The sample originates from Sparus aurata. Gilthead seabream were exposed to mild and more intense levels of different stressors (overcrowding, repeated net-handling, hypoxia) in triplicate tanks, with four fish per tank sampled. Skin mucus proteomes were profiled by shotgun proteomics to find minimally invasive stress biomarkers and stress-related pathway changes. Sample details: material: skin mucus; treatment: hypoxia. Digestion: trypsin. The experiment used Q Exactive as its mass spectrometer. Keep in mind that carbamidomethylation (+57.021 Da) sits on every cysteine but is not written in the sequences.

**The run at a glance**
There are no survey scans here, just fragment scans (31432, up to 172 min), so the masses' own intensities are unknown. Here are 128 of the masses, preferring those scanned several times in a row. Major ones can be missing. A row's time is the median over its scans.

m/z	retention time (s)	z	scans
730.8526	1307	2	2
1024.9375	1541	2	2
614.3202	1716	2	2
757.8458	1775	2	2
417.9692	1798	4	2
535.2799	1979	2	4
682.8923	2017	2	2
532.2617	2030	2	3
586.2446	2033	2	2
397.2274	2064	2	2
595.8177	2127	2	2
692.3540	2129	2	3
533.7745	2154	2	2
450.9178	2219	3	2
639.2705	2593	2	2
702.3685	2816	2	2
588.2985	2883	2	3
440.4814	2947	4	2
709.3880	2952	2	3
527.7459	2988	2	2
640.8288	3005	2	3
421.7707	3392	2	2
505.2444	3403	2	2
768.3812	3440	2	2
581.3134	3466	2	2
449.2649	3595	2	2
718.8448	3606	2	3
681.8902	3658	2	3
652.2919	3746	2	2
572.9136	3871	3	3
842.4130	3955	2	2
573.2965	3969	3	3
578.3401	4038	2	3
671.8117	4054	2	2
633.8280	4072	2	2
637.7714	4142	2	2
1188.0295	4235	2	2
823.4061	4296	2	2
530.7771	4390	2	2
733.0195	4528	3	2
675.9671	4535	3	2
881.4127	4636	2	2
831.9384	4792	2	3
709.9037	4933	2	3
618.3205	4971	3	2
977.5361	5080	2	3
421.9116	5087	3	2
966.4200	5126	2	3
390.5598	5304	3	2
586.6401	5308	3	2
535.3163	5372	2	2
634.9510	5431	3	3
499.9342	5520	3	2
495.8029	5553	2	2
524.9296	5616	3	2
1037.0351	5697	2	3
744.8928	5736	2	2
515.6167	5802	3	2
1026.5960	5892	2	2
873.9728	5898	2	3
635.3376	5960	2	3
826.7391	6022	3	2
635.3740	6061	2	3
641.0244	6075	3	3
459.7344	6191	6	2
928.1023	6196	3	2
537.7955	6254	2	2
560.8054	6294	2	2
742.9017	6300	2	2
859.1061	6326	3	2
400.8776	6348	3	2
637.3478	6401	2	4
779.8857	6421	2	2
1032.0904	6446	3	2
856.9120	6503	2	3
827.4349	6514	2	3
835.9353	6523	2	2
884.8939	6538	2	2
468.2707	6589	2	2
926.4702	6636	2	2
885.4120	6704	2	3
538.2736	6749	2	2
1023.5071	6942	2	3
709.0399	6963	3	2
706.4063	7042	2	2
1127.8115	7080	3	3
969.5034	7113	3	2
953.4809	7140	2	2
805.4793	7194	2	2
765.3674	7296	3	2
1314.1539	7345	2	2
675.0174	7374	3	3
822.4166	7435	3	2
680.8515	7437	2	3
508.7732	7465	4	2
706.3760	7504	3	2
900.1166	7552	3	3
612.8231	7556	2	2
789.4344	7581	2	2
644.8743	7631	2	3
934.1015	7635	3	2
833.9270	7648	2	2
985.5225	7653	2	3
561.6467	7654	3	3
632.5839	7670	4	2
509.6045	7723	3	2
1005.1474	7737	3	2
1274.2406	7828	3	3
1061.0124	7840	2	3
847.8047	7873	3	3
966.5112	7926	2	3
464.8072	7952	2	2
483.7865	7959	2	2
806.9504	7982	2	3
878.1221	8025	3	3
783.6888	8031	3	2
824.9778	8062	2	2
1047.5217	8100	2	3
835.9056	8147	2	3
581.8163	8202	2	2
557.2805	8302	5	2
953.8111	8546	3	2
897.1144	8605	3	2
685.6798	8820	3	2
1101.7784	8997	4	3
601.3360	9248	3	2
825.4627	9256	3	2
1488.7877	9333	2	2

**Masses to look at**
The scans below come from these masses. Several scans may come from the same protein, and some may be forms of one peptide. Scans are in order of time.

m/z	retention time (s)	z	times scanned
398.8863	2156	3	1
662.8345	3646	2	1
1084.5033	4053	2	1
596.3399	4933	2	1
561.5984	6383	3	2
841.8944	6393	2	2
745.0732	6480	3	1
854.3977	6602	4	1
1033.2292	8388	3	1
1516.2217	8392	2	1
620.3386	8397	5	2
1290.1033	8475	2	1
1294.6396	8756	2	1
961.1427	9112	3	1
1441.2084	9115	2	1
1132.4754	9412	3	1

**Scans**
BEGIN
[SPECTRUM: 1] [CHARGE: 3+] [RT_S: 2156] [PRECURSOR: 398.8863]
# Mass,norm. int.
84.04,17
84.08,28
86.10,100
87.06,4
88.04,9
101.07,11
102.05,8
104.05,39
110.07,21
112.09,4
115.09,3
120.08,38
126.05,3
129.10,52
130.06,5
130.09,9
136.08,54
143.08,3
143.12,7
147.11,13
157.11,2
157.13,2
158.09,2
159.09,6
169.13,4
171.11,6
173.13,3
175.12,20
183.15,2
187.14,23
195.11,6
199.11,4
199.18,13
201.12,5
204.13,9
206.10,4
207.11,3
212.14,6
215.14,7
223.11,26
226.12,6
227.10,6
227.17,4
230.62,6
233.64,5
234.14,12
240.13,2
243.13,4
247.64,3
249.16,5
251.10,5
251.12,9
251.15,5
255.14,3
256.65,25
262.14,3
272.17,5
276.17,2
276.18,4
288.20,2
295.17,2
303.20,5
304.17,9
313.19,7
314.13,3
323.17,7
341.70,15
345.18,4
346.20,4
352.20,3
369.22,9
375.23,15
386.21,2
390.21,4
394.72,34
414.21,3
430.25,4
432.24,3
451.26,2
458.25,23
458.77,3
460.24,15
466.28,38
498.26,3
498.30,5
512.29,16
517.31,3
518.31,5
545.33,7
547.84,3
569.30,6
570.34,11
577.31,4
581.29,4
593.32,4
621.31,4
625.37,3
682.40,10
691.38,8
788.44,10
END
Peaks accounted for:
84.04: immonium Q-NH3
84.08: immonium K-NH3
101.07: immonium Q
104.05: immonium M
112.09: immonium R-NH3
120.08: immonium F
157.11: y(1)-H2O
158.09: y(1)-NH3
175.12: y(1)
233.64: y(4)(2+)
251.12: a(2)
255.14: y(2)-NH3
272.17: y(2)
323.17: PPQ internal
346.20: y(6)(2+)
352.20: y(3)-NH3
369.22: y(3)
386.21: y(7)-NH3(2+)
394.72: y(7)(2+)
451.26: KPPQ internal
458.77: y(8)(2+)
466.28: y(4)
577.31: y(5)-NH3
691.38: y(6)
788.44: y(7)
Interpretation: MFKPPQPPPR, confident, 99%
Source protein: Eukaryotic translation initiation factor 3 subunit H (EIF3H, A0A671X900)

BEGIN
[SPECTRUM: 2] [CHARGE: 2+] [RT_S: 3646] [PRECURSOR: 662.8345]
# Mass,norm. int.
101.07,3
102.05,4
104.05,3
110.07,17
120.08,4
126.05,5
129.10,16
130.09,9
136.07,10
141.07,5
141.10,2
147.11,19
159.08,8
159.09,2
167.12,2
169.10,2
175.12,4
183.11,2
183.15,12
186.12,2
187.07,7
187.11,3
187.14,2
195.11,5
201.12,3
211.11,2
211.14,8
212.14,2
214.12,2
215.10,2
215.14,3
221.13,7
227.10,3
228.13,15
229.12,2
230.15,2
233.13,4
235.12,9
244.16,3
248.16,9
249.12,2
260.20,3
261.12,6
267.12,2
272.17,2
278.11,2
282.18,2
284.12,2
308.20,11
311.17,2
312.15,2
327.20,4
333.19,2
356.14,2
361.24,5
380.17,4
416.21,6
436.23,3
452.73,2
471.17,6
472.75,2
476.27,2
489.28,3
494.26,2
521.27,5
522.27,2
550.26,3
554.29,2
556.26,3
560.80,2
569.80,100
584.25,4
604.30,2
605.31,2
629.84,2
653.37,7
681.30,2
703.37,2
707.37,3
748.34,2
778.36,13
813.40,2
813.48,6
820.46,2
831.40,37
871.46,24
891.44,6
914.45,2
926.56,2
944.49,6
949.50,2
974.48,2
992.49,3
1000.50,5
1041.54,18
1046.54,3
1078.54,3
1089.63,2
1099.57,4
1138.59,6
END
Peaks accounted for:
102.05: immonium E
129.10: y(1)-H2O
130.09: y(1)-NH3
147.11: y(1)
159.08: a(2)
167.12: PP-CO internal
183.15: PL-CO internal
187.07: b(2)
187.14: IT-CO internal
195.11: PP internal
201.12: DI-CO internal
211.14: PL internal
215.14: IT internal
227.10: EP internal
229.12: DI internal
230.15: y(2)-H2O
248.16: y(2)
284.12: b(3)
308.20: PPL internal
356.14: PEE internal
361.24: y(3)
416.21: y(7)(2+)
471.17: PEED internal
472.75: y(8)(2+)
476.27: y(4)
494.26: b(5)
521.27: y(9)(2+)
560.80: y(10)-H2O(2+)
569.80: y(10)(2+)
584.25: PEEDI internal
605.31: y(5)
681.30: PLPEED internal
813.40: y(7)-H2O
831.40: y(7)
944.49: y(8)
1041.54: y(9)
1138.59: y(10)
Interpretation: GEPPLPEEDITK, confident, 99%
Source protein: Eukaryotic translation initiation factor 3 subunit H (EIF3H, A0A671X900)

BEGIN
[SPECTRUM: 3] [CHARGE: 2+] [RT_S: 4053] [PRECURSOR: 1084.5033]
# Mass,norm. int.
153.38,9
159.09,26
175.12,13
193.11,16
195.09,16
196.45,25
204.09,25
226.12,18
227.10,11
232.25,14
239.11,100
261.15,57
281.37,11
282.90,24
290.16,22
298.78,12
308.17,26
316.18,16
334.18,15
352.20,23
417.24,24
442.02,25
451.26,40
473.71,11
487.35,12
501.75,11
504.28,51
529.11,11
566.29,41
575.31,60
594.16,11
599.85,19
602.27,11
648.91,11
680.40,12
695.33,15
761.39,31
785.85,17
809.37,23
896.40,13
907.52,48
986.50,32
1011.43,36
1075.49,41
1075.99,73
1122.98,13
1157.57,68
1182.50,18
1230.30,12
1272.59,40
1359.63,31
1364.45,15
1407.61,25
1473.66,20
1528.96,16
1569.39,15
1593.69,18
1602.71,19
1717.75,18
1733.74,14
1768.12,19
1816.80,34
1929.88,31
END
Peaks accounted for:
159.09: immonium W
226.12: GPA internal
239.11: b(2)
261.15: y(2)
334.18: b(3)-H2O
352.20: b(3)
417.24: y(4)
451.26: b(4)
504.28: y(5)
566.29: b(5)
575.31: y(6)
695.33: b(6)
761.39: y(7)
809.37: b(7)
896.40: b(8)
986.50: y(10)
1011.43: b(9)
1075.49: prec-H2O(2+)
1075.99: prec-NH3(2+)
1157.57: y(12)
1182.50: b(11)
1272.59: y(13)
1359.63: y(14)
1407.61: b(14)
1473.66: y(15)
1593.69: b(15)
1602.71: y(16)
1717.75: y(17)
1733.74: b(17)-H2O
1816.80: y(18)
1929.88: y(19)
Interpretation: HTIVDENSN(deam)GNGPAWASGVNK, confident, 98%
Source protein: Serotransferrin (Tf, F2YLA1)

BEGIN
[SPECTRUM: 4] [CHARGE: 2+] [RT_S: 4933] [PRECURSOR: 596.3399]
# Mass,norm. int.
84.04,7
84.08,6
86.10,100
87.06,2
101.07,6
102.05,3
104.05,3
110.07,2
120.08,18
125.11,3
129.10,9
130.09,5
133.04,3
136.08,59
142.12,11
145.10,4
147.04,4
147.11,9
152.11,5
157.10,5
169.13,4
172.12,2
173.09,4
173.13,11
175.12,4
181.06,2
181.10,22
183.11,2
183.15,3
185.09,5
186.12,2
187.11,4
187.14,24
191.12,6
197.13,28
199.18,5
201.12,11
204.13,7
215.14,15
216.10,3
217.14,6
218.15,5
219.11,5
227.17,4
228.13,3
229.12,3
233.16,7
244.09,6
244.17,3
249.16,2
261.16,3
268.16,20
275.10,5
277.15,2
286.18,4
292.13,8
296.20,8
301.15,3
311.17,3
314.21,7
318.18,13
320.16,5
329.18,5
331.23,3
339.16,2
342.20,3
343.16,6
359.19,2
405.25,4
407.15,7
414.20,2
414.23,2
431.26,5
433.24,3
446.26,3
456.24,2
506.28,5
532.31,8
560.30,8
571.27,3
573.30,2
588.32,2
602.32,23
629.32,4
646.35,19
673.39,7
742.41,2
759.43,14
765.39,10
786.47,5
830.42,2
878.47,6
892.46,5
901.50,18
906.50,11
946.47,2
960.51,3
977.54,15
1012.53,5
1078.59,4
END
Peaks accounted for:
84.08: immonium K-NH3
86.10: immonium L/I
87.06: immonium N
120.08: immonium F
129.10: y(1)-H2O
130.09: y(1)-NH3
145.10: TA-CO internal
147.11: y(1)
173.09: TA internal
186.12: y(2)-H2O
187.11: y(2)-NH3
187.14: a(2)
191.12: AF-CO internal
197.13: b(2)-H2O
204.13: y(2)
215.14: b(2)
216.10: NT internal
219.11: AF internal
228.13: IN internal
233.16: FI-CO internal
261.16: FI internal
268.16: b(3)-H2O
286.18: b(3)
301.15: y(3)-NH3
311.17: INT-H2O internal
318.18: y(3)
320.16: TAF internal
329.18: INT internal
405.25: a(4)
414.23: y(4)-NH3
431.26: y(4)
433.24: b(4)
532.31: y(5)
629.32: y(6)-NH3
646.35: y(6)
742.41: y(7)-NH3
759.43: y(7)
906.50: y(8)
960.51: y(9)-NH3
977.54: y(9)
1078.59: y(10)
Interpretation: LTAFINTLNGK, confident, 99%
Source protein: 26S proteasome non-ATPase regulatory subunit 4 (PSMD4, A0A2R2YUM6)

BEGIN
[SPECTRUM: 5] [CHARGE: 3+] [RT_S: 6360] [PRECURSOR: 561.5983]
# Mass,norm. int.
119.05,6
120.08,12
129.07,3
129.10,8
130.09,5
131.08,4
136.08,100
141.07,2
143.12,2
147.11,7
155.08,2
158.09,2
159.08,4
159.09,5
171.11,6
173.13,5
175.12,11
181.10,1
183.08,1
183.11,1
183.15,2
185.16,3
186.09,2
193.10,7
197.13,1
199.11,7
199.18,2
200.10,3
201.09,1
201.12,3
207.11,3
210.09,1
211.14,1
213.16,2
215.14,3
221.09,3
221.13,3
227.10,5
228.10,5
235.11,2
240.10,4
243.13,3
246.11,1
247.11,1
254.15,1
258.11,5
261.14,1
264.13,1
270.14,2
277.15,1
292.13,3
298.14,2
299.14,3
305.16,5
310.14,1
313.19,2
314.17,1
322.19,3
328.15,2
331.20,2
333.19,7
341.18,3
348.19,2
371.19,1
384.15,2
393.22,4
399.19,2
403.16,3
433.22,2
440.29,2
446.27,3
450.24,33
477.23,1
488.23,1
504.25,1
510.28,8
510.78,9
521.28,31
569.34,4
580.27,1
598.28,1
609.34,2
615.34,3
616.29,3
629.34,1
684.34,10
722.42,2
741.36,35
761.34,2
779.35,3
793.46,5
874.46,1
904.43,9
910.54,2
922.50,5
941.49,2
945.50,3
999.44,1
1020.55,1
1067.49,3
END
Peaks accounted for:
120.08: immonium F
129.07: AG internal
131.08: a(2)
136.08: immonium Y
141.07: b(2)-H2O
158.09: y(1)-NH3
159.08: b(2)
173.13: SI-CO internal
175.12: y(1)
183.11: SI-H2O internal
193.10: YG-CO internal
200.10: AGA internal
201.12: SI internal
207.11: YA-CO internal
215.14: IE-CO internal
221.09: YG internal
228.10: b(3)-H2O
235.11: YA internal
240.10: EQ-H2O internal
243.13: IE internal
246.11: b(3)
258.11: EQ internal
261.14: y(5)(2+)
264.13: QY-CO internal
292.13: QY internal
305.16: y(2)-NH3
322.19: y(2)
341.18: b(4)-H2O
371.19: IEQ internal
384.15: YYG internal
393.22: y(3)
433.22: y(4)-NH3
450.24: y(4)
488.23: b(5)
504.25: y(5)-NH3
521.28: y(5)
598.28: y(10)(2+)
616.29: b(6)
684.34: y(6)
741.36: y(7)
761.34: b(7)-H2O
779.35: b(7)
904.43: y(8)
999.44: b(9)
1067.49: y(9)
Interpretation: ASSIEQYYGYAGAFR, confident, 99%
Source protein: Serotransferrin (Tf, F2YLA1)

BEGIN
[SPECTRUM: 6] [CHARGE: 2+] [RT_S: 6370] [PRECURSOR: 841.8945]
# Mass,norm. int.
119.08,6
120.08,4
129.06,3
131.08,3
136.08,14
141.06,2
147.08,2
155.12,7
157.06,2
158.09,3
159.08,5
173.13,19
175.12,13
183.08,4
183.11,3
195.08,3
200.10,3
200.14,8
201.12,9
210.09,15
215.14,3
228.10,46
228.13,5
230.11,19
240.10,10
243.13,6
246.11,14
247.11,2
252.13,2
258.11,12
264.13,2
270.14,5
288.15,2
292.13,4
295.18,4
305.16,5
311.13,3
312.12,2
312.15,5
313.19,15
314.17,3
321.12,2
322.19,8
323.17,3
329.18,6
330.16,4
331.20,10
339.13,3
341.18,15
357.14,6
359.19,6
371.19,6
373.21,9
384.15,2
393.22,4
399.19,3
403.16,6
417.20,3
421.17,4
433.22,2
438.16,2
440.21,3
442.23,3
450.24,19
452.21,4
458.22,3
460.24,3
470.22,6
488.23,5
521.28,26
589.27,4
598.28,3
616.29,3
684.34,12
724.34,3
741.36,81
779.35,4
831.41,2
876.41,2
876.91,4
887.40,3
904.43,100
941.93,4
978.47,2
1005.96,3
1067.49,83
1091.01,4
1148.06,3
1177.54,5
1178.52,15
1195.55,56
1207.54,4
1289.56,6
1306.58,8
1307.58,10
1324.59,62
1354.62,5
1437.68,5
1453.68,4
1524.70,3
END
Same neutral mass as scan 5, in a different charge state and at about the same time. The peaks in common include scan 5's y(3), y(4), y(5), y(6), y(7), y(8), y(9) and y(10)(2+).
Peaks accounted for:
120.08: immonium F
129.06: AG internal
131.08: a(2)
136.08: immonium Y
141.06: b(2)-H2O
158.09: y(1)-NH3
159.08: b(2)
173.13: SI-CO internal
175.12: y(1)
183.11: SI-H2O internal
200.10: AGA internal
201.12: SI internal
215.14: IE-CO internal
228.10: b(3)-H2O
230.11: EQ-CO internal
240.10: EQ-H2O internal
243.13: IE internal
246.11: b(3)
258.11: EQ internal
264.13: QY-CO internal
270.14: SSI-H2O internal
288.15: SSI internal
292.13: QY internal
305.16: y(2)-NH3
312.15: SIE-H2O internal
322.19: y(2)
330.16: SIE internal
331.20: a(4)
341.18: b(4)-H2O
359.19: b(4)
371.19: IEQ internal
384.15: YYG internal
393.22: y(3)
403.16: EQY-H2O internal
417.20: SSIE internal
421.17: EQY internal
433.22: y(4)-NH3
450.24: y(4)
458.22: SIEQ internal
460.24: a(5)
470.22: b(5)-H2O
488.23: b(5)
521.28: y(5)
598.28: y(10)(2+)
616.29: b(6)
684.34: y(6)
724.34: y(7)-NH3
741.36: y(7)
779.35: b(7)
887.40: y(8)-NH3
904.43: y(8)
1067.49: y(9)
1178.52: y(10)-NH3
1195.55: y(10)
1306.58: y(11)-H2O
1307.58: y(11)-NH3
1324.59: y(11)
1437.68: y(12)
1524.70: y(13)
Interpretation: ASSIEQYYGYAGAFR, confident, 99%
Source protein: Serotransferrin (Tf, F2YLA1)

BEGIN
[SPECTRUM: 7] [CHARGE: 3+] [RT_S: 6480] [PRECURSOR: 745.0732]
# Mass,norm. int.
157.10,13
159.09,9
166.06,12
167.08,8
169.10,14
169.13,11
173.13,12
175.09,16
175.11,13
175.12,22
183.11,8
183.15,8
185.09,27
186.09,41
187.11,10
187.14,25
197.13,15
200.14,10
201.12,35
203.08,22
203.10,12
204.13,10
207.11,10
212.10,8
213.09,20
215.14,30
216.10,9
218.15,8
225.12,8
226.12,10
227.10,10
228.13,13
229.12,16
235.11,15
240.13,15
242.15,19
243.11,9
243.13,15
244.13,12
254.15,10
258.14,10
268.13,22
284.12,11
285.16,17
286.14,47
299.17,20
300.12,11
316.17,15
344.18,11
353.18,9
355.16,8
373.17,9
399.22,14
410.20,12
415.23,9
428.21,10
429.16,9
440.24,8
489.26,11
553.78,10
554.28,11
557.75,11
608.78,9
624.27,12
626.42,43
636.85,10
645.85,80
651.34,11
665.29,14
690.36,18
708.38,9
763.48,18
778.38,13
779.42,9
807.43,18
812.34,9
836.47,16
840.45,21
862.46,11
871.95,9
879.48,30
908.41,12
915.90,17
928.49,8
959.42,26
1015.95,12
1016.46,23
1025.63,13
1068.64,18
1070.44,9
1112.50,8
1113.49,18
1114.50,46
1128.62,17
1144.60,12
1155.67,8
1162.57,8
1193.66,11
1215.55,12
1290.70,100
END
Peaks accounted for:
175.11: a(2)
185.09: b(2)-H2O
203.10: b(2)
254.15: GVP internal
285.16: QGV internal
286.14: b(3)-H2O
299.17: LQG internal
300.12: PSD internal
344.18: TIE internal
399.22: b(4)-H2O
428.21: ELQG internal
429.16: PSDE internal
626.42: y(6)
636.85: y(12)-H2O(2+)
645.85: y(12)(2+)
665.29: PSDEVH internal
763.48: y(7)
779.42: y(15)-NH3(2+)
1193.66: y(11)
1290.70: y(12)
Interpretation: TTTIELQGVPSDEVHPLLGVK, probable, 90%
Source protein: Retinoblastoma-binding protein 5 (RBBP5, A0A671XZT9)

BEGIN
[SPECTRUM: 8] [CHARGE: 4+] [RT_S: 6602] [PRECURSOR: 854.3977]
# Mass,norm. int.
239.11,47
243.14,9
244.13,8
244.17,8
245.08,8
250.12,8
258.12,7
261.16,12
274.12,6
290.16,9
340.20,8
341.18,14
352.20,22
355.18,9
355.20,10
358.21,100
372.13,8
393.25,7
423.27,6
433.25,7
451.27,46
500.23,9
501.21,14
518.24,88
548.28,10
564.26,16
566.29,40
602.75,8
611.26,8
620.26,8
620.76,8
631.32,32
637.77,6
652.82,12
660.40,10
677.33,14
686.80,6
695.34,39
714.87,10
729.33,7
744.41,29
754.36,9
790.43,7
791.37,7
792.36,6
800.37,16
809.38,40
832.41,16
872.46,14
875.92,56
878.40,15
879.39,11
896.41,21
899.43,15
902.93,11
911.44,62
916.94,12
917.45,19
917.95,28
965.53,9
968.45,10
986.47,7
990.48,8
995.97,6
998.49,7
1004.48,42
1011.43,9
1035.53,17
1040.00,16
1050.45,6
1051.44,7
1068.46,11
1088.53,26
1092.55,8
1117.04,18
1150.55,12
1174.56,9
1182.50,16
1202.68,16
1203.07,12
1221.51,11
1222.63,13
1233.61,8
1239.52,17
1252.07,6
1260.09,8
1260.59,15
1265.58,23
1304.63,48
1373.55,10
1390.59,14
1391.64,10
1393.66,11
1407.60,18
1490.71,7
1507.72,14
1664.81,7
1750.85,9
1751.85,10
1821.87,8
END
Compared with scan 3, the neutral mass is about 1246.57 Da heavier. Recurring here: scan 3's b(5), b(6), b(7), b(8), b(9), b(11), b(14) and y(2). Moved by the same mass: that scan's y(5) to 1750.85 (y(15) here), y(6) to 1821.87 (y(16) here).
Peaks accounted for:
239.11: b(2)
243.14: y(2)-H2O
244.13: y(2)-NH3
245.08: DE internal
258.12: AW internal
261.16: y(2)
274.12: IC internal
340.20: y(3)-H2O
341.18: y(3)-NH3
352.20: b(3)
355.18: PAW internal
358.21: y(3)
372.13: CPN internal
423.27: a(4)
433.25: b(4)-H2O
451.27: b(4)
500.23: y(4)-H2O
501.21: y(4)-NH3
518.24: y(4)
548.28: b(5)-H2O
566.29: b(5)
611.26: b(12)-H2O(2+)
620.26: b(12)(2+)
620.76: b(12)(2+) iso1
631.32: y(5)
695.34: b(6)
744.41: y(6)
754.36: y(12)(2+)
791.37: b(7)-H2O
809.38: b(7)
832.41: y(14)(2+)
872.46: y(7)
875.92: y(15)(2+)
878.40: b(8)-H2O
879.39: b(8)-NH3
896.41: b(8)
902.93: y(16)-NH3(2+)
911.44: y(16)(2+)
995.97: y(17)-NH3(2+)
1004.48: y(17)(2+)
1011.43: b(9)
1035.53: y(8)
1040.00: y(18)(2+)
1050.45: b(10)-H2O
1051.44: b(10)-NH3
1068.46: b(10)
1088.53: y(19)(2+)
1117.04: y(20)(2+)
1150.55: y(9)
1182.50: b(11)
1221.51: b(12)-H2O
1239.52: b(12)
1260.09: y(23)(2+)
1260.59: y(23)(2+) iso1
1265.58: y(10)
1390.59: b(14)-NH3
1407.60: b(14)
1507.72: y(12)
1750.85: y(15)
1751.85: y(15) iso1
1821.87: y(16)
Interpretation: HTIVDENSN(deam)GNGPAWASGVNKDDYQLICPNK, probable, 95%
Source protein: Serotransferrin (Tf, F2YLA1)

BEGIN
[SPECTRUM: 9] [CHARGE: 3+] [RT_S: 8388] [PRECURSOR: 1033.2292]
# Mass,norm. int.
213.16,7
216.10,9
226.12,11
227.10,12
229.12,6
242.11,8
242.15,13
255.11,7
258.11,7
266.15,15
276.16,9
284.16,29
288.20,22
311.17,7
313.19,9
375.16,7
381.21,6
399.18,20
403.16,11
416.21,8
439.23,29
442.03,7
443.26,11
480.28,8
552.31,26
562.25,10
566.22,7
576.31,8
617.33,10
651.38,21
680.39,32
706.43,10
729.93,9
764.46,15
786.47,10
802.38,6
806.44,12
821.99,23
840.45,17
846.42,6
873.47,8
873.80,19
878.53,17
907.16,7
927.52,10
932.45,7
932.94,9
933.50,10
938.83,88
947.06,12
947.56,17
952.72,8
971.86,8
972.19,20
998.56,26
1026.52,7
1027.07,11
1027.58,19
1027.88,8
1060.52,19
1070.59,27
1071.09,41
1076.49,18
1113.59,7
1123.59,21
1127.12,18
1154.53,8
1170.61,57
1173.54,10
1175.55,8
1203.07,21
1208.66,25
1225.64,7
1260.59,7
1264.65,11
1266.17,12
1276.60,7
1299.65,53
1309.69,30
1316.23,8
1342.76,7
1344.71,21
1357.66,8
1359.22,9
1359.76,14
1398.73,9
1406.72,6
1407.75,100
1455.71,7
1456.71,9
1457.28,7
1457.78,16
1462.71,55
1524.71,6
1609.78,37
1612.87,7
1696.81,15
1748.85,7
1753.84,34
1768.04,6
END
Peaks accounted for:
266.15: b(3)-H2O
284.16: b(3)
288.20: y(2)
381.21: b(4)
399.18: PVSD internal
480.28: b(5)
562.25: PVSDY internal
680.39: y(12)(2+)
729.93: y(13)(2+)
786.47: y(14)(2+)
821.99: y(15)(2+)
878.53: y(16)(2+)
938.83: y(25)(3+)
947.06: y(17)(2+)
947.56: y(17)(2+) iso1
971.86: y(26)(3+)
972.19: y(26)(3+) iso1
1027.07: y(18)(2+)
1027.58: y(18)(2+) iso1
1070.59: y(19)(2+)
1071.09: y(19)(2+) iso1
1127.12: y(20)(2+)
1208.66: y(21)(2+)
1266.17: y(22)(2+)
1309.69: y(23)(2+)
1342.76: y(12)-NH3
1359.22: y(24)(2+)
1398.73: y(25)-H2O(2+)
1407.75: y(25)(2+)
1457.28: y(26)(2+)
1457.78: y(26)(2+) iso1
Interpretation: SPVPVSDYLSCHLALVPAHAIVTRPEIR, confident, 99%
Source protein: Serotransferrin (Tf, F2YLA1)

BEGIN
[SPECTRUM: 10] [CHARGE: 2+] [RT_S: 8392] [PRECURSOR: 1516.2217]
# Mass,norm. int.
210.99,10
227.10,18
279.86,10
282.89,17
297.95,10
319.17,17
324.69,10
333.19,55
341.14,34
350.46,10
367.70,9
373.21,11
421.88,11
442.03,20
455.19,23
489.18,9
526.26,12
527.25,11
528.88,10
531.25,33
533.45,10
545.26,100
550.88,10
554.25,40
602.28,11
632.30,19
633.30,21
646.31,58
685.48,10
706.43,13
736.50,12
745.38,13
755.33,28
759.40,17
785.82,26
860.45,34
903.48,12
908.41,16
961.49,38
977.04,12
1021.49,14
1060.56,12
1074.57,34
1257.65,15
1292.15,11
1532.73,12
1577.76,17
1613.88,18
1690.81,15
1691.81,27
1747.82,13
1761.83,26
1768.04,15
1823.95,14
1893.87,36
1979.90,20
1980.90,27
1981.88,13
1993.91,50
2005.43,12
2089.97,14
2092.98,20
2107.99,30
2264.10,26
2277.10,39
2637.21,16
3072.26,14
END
Peaks accounted for:
333.19: y(3)
341.14: NPE internal
455.19: NPEN internal
527.25: y(5)-H2O
545.26: y(5)
554.25: PENNV internal
646.31: y(6)
755.33: b(7)
759.40: y(7)
860.45: y(8)
908.41: b(9)-NH3
961.49: y(9)
1021.49: b(10)-NH3
1074.57: y(10)
1690.81: y(15)
1691.81: y(15) iso1
1761.83: y(16)
1993.91: y(18)
2089.97: y(19)-NH3
2277.10: y(21)
Interpretation: SNPENNVGLITMANNCEVLTTLTPDTGR, probable, 90%
Source protein: 26S proteasome non-ATPase regulatory subunit 4 (PSMD4, A0A2R2YUM6)

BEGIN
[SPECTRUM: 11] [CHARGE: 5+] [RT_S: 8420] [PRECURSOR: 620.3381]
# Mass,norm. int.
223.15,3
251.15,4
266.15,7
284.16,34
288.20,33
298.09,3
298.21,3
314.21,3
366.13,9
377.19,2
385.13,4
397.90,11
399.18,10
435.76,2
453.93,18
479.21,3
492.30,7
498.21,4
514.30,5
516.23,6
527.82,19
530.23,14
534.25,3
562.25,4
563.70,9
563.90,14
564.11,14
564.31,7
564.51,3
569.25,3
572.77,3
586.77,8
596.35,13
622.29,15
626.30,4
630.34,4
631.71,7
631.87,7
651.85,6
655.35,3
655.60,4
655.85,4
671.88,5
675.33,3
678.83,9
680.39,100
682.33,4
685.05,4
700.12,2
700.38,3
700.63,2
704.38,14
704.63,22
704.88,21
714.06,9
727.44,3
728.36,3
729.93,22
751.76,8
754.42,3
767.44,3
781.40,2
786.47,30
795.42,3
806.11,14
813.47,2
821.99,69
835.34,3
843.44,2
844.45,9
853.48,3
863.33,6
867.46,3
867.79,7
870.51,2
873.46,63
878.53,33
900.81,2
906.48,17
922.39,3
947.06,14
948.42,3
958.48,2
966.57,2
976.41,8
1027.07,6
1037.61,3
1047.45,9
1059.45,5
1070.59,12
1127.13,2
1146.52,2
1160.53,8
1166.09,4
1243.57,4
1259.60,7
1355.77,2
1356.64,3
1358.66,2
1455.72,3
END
Same neutral mass as scan 9, in a different charge state. The peaks in common include scan 9's y(13)(2+), y(14)(2+), y(15)(2+), y(16)(2+), y(17)(2+), y(18)(2+), y(19)(2+) and y(20)(2+).
Peaks accounted for:
223.15: HL-CO internal
251.15: HL internal
266.15: b(3)-H2O
284.16: b(3)
288.20: y(2)
298.09: CH internal
298.21: LAL internal
314.21: IVT internal
366.13: SDY internal
377.19: PAHA internal
385.13: SCH internal
397.90: y(10)(3+)
399.18: PVSD internal
435.76: y(7)(2+)
453.93: y(12)(3+)
479.21: SDYL internal
492.30: y(8)(2+)
498.21: LSCH internal
514.30: y(4)
527.82: y(9)(2+)
562.25: PVSDY internal
563.70: y(25)(5+)
563.90: y(25)(5+) iso1
564.11: y(25)(5+) iso2
564.31: y(25)(5+) iso3
596.35: y(10)(2+)
631.71: y(17)(3+)
631.87: y(11)(2+)
671.88: y(12)-NH3(2+)
675.33: PVSDYL internal
680.39: y(12)(2+)
682.33: b(7)
685.05: y(18)(3+)
714.06: y(19)(3+)
729.93: y(13)(2+)
751.76: y(20)(3+)
754.42: y(6)-NH3
786.47: y(14)(2+)
806.11: y(21)(3+)
813.47: y(15)-NH3(2+)
821.99: y(15)(2+)
844.45: y(22)(3+)
853.48: y(7)-NH3
870.51: y(7)
873.46: y(23)(3+)
878.53: y(16)(2+)
906.48: y(24)(3+)
947.06: y(17)(2+)
958.48: b(9)
966.57: y(8)-NH3
1027.07: y(18)(2+)
1037.61: y(9)-NH3
1070.59: y(19)(2+)
1127.13: y(20)(2+)
Interpretation: SPVPVSDYLSCHLALVPAHAIVTRPEIR, confident, 99%
Source protein: Serotransferrin (Tf, F2YLA1)

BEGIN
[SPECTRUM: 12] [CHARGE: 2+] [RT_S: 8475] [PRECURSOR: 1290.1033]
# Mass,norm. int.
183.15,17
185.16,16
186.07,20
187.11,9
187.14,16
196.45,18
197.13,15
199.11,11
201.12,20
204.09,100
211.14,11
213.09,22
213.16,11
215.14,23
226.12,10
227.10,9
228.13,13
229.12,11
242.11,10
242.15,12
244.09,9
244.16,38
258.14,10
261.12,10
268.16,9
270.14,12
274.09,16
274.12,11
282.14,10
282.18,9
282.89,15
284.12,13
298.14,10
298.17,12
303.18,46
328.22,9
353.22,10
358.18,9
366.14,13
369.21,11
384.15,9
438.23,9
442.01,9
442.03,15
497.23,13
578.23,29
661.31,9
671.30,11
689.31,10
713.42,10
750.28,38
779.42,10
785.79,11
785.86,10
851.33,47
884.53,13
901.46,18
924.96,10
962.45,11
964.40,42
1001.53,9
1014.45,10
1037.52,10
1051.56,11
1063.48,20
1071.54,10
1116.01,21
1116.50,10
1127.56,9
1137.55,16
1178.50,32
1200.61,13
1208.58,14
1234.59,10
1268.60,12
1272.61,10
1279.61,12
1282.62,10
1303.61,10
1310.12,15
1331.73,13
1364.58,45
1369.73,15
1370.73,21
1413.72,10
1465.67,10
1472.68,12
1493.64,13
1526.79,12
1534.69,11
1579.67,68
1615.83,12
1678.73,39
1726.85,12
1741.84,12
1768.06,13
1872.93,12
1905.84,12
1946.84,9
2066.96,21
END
Peaks accounted for:
185.16: a(2)
213.16: b(2)
258.14: VSA internal
282.18: b(3)-H2O
303.18: y(2)
353.22: b(4)-H2O
578.23: y(4)
750.28: y(6)
851.33: y(7)
901.46: b(9)
964.40: y(8)
1063.48: y(9)
1178.50: y(10)
1364.58: y(11)
1579.67: y(13)
1678.73: y(14)
Interpretation: LVSASTDNIVSQWDVLTGDCDQR, confident, 99%
Source protein: Retinoblastoma-binding protein 5 (RBBP5, A0A671XZT9)

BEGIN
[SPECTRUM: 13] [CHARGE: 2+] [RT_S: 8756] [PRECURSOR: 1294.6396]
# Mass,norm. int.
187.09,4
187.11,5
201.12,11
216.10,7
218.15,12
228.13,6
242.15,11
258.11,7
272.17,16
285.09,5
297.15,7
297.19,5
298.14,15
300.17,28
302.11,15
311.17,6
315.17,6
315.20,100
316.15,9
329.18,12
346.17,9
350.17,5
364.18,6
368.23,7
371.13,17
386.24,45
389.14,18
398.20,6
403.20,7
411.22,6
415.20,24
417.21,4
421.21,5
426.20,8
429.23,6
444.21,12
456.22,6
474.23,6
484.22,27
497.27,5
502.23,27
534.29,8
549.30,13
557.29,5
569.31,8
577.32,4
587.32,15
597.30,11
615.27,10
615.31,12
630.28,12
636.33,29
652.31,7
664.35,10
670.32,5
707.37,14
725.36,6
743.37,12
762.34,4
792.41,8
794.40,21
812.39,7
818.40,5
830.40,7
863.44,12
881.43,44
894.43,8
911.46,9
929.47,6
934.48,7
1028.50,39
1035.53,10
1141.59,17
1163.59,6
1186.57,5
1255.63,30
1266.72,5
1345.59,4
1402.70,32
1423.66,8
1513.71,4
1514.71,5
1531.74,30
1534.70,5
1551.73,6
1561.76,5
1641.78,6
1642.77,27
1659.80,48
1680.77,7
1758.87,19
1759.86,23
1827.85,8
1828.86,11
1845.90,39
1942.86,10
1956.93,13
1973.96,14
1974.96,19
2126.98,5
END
Peaks accounted for:
187.11: SV internal
201.12: y(2)-NH3
216.10: QS internal
218.15: y(2)
228.13: VQ internal
242.15: LQ internal
258.11: QE internal
272.17: a(2)
297.15: QSV-H2O internal
297.19: y(3)-H2O
298.14: DSL-H2O internal
300.17: b(2)
302.11: WD internal
311.17: SLQ-H2O internal
315.17: QSV internal
315.20: y(3)
316.15: DSL internal
329.18: SLQ internal
368.23: y(4)-H2O
371.13: WDS-H2O internal
386.24: y(4)
389.14: WDS internal
403.20: YAPA internal
415.20: b(3)
444.21: DSLQ internal
474.23: a(4)
484.22: b(4)-H2O
502.23: b(4)
549.30: y(5)
587.32: a(5)
597.30: b(5)-H2O
615.31: b(5)
636.33: y(6)
707.37: y(7)
725.36: b(6)-H2O
743.37: b(6)
794.40: y(8)
812.39: b(7)-H2O
830.40: b(7)
881.43: y(9)
911.46: b(8)-H2O
929.47: b(8)
1028.50: y(10)
1141.59: y(11)
1186.57: b(10)
1255.63: y(12)
1402.70: y(13)
1513.71: y(14)-H2O
1514.71: y(14)-NH3
1531.74: y(14)
1641.78: y(15)-H2O
1642.77: y(15)-NH3
1659.80: y(15)
1758.87: y(16)
1759.86: y(16) iso1
1828.86: y(17)-NH3
1845.90: y(17)
1956.93: y(18)-NH3
1973.96: y(18)
1974.96: y(18) iso1
Interpretation: IWDSLQSVQEFNLFSSASYAPAK, confident, 99%
Source protein: Serotransferrin (Tf, F2YLA1)

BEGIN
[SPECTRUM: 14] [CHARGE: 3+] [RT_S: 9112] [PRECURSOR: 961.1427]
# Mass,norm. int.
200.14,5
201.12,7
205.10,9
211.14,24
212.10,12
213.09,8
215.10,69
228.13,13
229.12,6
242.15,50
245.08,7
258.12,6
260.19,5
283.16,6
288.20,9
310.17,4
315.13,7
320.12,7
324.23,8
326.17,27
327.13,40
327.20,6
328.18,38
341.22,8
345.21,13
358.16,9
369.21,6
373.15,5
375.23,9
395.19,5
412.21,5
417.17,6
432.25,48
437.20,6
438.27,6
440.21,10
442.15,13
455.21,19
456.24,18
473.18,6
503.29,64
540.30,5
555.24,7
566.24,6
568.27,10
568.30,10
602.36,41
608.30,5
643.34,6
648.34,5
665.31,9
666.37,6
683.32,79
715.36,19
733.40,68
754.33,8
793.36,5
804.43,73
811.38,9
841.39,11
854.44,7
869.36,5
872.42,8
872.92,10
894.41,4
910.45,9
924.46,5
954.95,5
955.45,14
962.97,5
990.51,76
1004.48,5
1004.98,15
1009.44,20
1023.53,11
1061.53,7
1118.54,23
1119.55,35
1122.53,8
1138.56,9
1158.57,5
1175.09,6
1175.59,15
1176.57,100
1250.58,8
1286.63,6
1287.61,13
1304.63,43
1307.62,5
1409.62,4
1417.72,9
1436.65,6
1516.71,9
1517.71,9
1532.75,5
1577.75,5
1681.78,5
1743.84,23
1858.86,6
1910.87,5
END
Peaks accounted for:
201.12: SL internal
211.14: PL internal
212.10: PN internal
213.09: DP internal
215.10: b(2)
228.13: VAG internal
229.12: LD internal
242.15: LQ internal
245.08: DE internal
258.12: WA internal
288.20: y(2)
310.17: b(3)-H2O
315.13: QGE internal
326.17: PLD internal
327.13: DPN internal
328.18: b(3)
341.22: VLQ internal
358.16: LDE internal
373.15: GEW internal
375.23: y(3)
432.25: y(4)
438.27: VLQP internal
440.21: LDPN internal
442.15: DPND internal
455.21: PLDE internal
456.24: b(4)
473.18: DELD internal
503.29: y(5)
568.27: PNDLQ internal
568.30: PLDEL internal
602.36: y(6)
666.37: b(6)
683.32: PLDELD internal
733.40: y(7)
804.43: y(8)
872.42: y(16)(2+)
872.92: y(16)(2+) iso1
910.45: b(8)
955.45: prec-NH3(3+)
990.51: y(9)
1023.53: b(9)
1119.55: y(10)
1138.56: b(10)
1158.57: y(11)-H2O
1176.57: y(11)
1286.63: y(12)-H2O
1287.61: y(12)-NH3
1304.63: y(12)
1417.72: y(13)
1532.75: y(14)
1577.75: b(14)
1743.84: y(16)
1858.86: y(17)
Interpretation: DVLQPLDELDPNDLQGEWAMVAGSLR, confident, 99%
Source protein: Apolipoprotein M (A0A671U4N2)
Another precursor seems to contribute: GFDPLLNLVLDGTIEYMRDPDDQLK [z=3] - b(2) 205.10, y(2) 260.19, b(3) 320.12, b(4) 417.17, b(6) 643.34, y(6) 715.36

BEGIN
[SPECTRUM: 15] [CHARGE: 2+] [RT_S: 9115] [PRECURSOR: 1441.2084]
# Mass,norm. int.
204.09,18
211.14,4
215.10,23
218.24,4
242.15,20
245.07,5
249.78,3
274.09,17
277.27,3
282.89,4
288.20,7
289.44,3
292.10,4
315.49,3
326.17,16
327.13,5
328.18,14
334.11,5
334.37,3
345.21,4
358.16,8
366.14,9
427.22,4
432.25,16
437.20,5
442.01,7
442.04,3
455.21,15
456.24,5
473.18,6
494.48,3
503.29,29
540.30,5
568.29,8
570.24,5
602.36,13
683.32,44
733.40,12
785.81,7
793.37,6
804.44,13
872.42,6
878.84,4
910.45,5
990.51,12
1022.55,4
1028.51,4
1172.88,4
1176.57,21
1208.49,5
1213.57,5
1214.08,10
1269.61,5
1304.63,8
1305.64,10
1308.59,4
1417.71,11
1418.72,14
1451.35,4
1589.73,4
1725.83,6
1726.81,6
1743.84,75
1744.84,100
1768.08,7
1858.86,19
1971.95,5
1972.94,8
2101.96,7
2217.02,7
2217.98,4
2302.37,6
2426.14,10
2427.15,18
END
The same neutral mass as scan 14, in a different charge state and at about the same time. Recurring here: scan 14's y(8), y(9), y(11), y(12), y(13), y(16), y(16)(2+) and y(17).
Peaks accounted for:
211.14: PL internal
215.10: b(2)
242.15: LQ internal
245.07: DE internal
288.20: y(2)
326.17: PLD internal
327.13: DPN internal
328.18: b(3)
358.16: LDE internal
432.25: y(4)
455.21: PLDE internal
456.24: b(4)
473.18: DELD internal
503.29: y(5)
568.29: PLDEL internal
602.36: y(6)
683.32: PLDELD internal
733.40: y(7)
804.44: y(8)
872.42: y(16)(2+)
910.45: b(8)
990.51: y(9)
1176.57: y(11)
1213.57: y(22)(2+)
1214.08: y(22)(2+) iso1
1304.63: y(12)
1305.64: y(12) iso1
1417.71: y(13)
1418.72: y(13) iso1
1725.83: y(16)-H2O
1726.81: y(16)-NH3
1743.84: y(16)
1744.84: b(16)-H2O
1858.86: y(17)
1971.95: y(18)
1972.94: y(18) iso1
2426.14: y(22)
2427.15: y(22) iso1
Interpretation: DVLQPLDELDPNDLQGEWAMVAGSLR, confident, 99%
Source protein: Apolipoprotein M (A0A671U4N2)

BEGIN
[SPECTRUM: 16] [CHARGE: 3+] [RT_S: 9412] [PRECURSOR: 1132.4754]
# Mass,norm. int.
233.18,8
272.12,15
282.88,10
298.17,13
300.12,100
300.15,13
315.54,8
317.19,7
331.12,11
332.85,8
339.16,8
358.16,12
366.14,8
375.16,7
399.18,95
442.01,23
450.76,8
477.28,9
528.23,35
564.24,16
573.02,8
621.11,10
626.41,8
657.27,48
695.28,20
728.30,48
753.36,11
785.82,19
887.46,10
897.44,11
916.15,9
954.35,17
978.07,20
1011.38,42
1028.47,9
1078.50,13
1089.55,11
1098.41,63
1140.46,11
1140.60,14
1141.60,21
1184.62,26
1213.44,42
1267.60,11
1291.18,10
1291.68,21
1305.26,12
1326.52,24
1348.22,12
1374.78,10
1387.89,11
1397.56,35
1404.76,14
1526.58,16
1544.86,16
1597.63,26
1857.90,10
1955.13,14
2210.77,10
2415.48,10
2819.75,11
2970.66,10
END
Peaks accounted for:
272.12: a(3)
300.12: b(3)
300.15: AVE internal
358.16: VEE internal
399.18: b(4)
528.23: b(5)
564.24: y(4)
657.27: b(6)
695.28: y(5)
728.30: b(7)
954.35: y(8)
1011.38: y(9)
1098.41: y(10)
1213.44: y(11)
1326.52: y(12)
1397.56: y(13)
1597.63: y(15)
Interpretation: (ac)-ADAVEEALQGDWDQDLAEALDSGGSDMEMER, confident, 99%
Source protein: TBC1 domain family member 23 (TBC1D23, A0A671W9M4)

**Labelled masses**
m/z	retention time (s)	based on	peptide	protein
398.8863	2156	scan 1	MFKPPQPPPR	EIF3H
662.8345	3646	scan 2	GEPPLPEEDITK	EIF3H
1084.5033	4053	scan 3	HTIVDENSN(deam)GNGPAWASGVNK	Serotransferrin (F2YLA1)
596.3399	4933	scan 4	LTAFINTLNGK	PSMD4
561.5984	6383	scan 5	ASSIEQYYGYAGAFR	Serotransferrin (F2YLA1)
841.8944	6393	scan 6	ASSIEQYYGYAGAFR	Serotransferrin (F2YLA1)
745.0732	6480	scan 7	TTTIELQGVPSDEVHPLLGVK	RBBP5
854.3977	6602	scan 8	HTIVDENSN(deam)GNGPAWASGVNKDDYQLICPNK	Serotransferrin (F2YLA1)
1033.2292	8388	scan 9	SPVPVSDYLSCHLALVPAHAIVTRPEIR	Serotransferrin (F2YLA1)
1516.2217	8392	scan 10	SNPENNVGLITMANNCEVLTTLTPDTGR	PSMD4
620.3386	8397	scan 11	SPVPVSDYLSCHLALVPAHAIVTRPEIR	Serotransferrin (F2YLA1)
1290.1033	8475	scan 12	LVSASTDNIVSQWDVLTGDCDQR	RBBP5
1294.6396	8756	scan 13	IWDSLQSVQEFNLFSSASYAPAK	Serotransferrin (F2YLA1)
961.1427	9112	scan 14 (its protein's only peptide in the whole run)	DVLQPLDELDPNDLQGEWAMVAGSLR	Apolipoprotein M (A0A671U4N2) (rests on one peptide)
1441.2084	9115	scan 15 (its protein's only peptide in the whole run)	DVLQPLDELDPNDLQGEWAMVAGSLR	Apolipoprotein M (A0A671U4N2) (rests on one peptide)
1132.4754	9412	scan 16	(ac)-ADAVEEALQGDWDQDLAEALDSGGSDMEMER	TBC1D23

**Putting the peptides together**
- Scans 1 and 2: 2 peptides of Eukaryotic translation initiation factor 3 subunit H (EIF3H, A0A671X900). These scans cover residues 282-303 of its 341 residues.
- Scans 3, 5, 6, 8, 9, 11 and 13: 5 peptides of Serotransferrin (Tf, F2YLA1). These scans cover residues 270-292, 515-529 and 543-601 of its 691 residues.
- Scans 4 and 10: 2 peptides of 26S proteasome non-ATPase regulatory subunit 4 (PSMD4, A0A2R2YUM6). These scans cover residues 43-70 and 153-163 of its 375 residues.
- Scans 7 and 12: 2 peptides of Retinoblastoma-binding protein 5 (RBBP5, A0A671XZT9). These scans cover residues 81-103 and 456-476 of its 565 residues.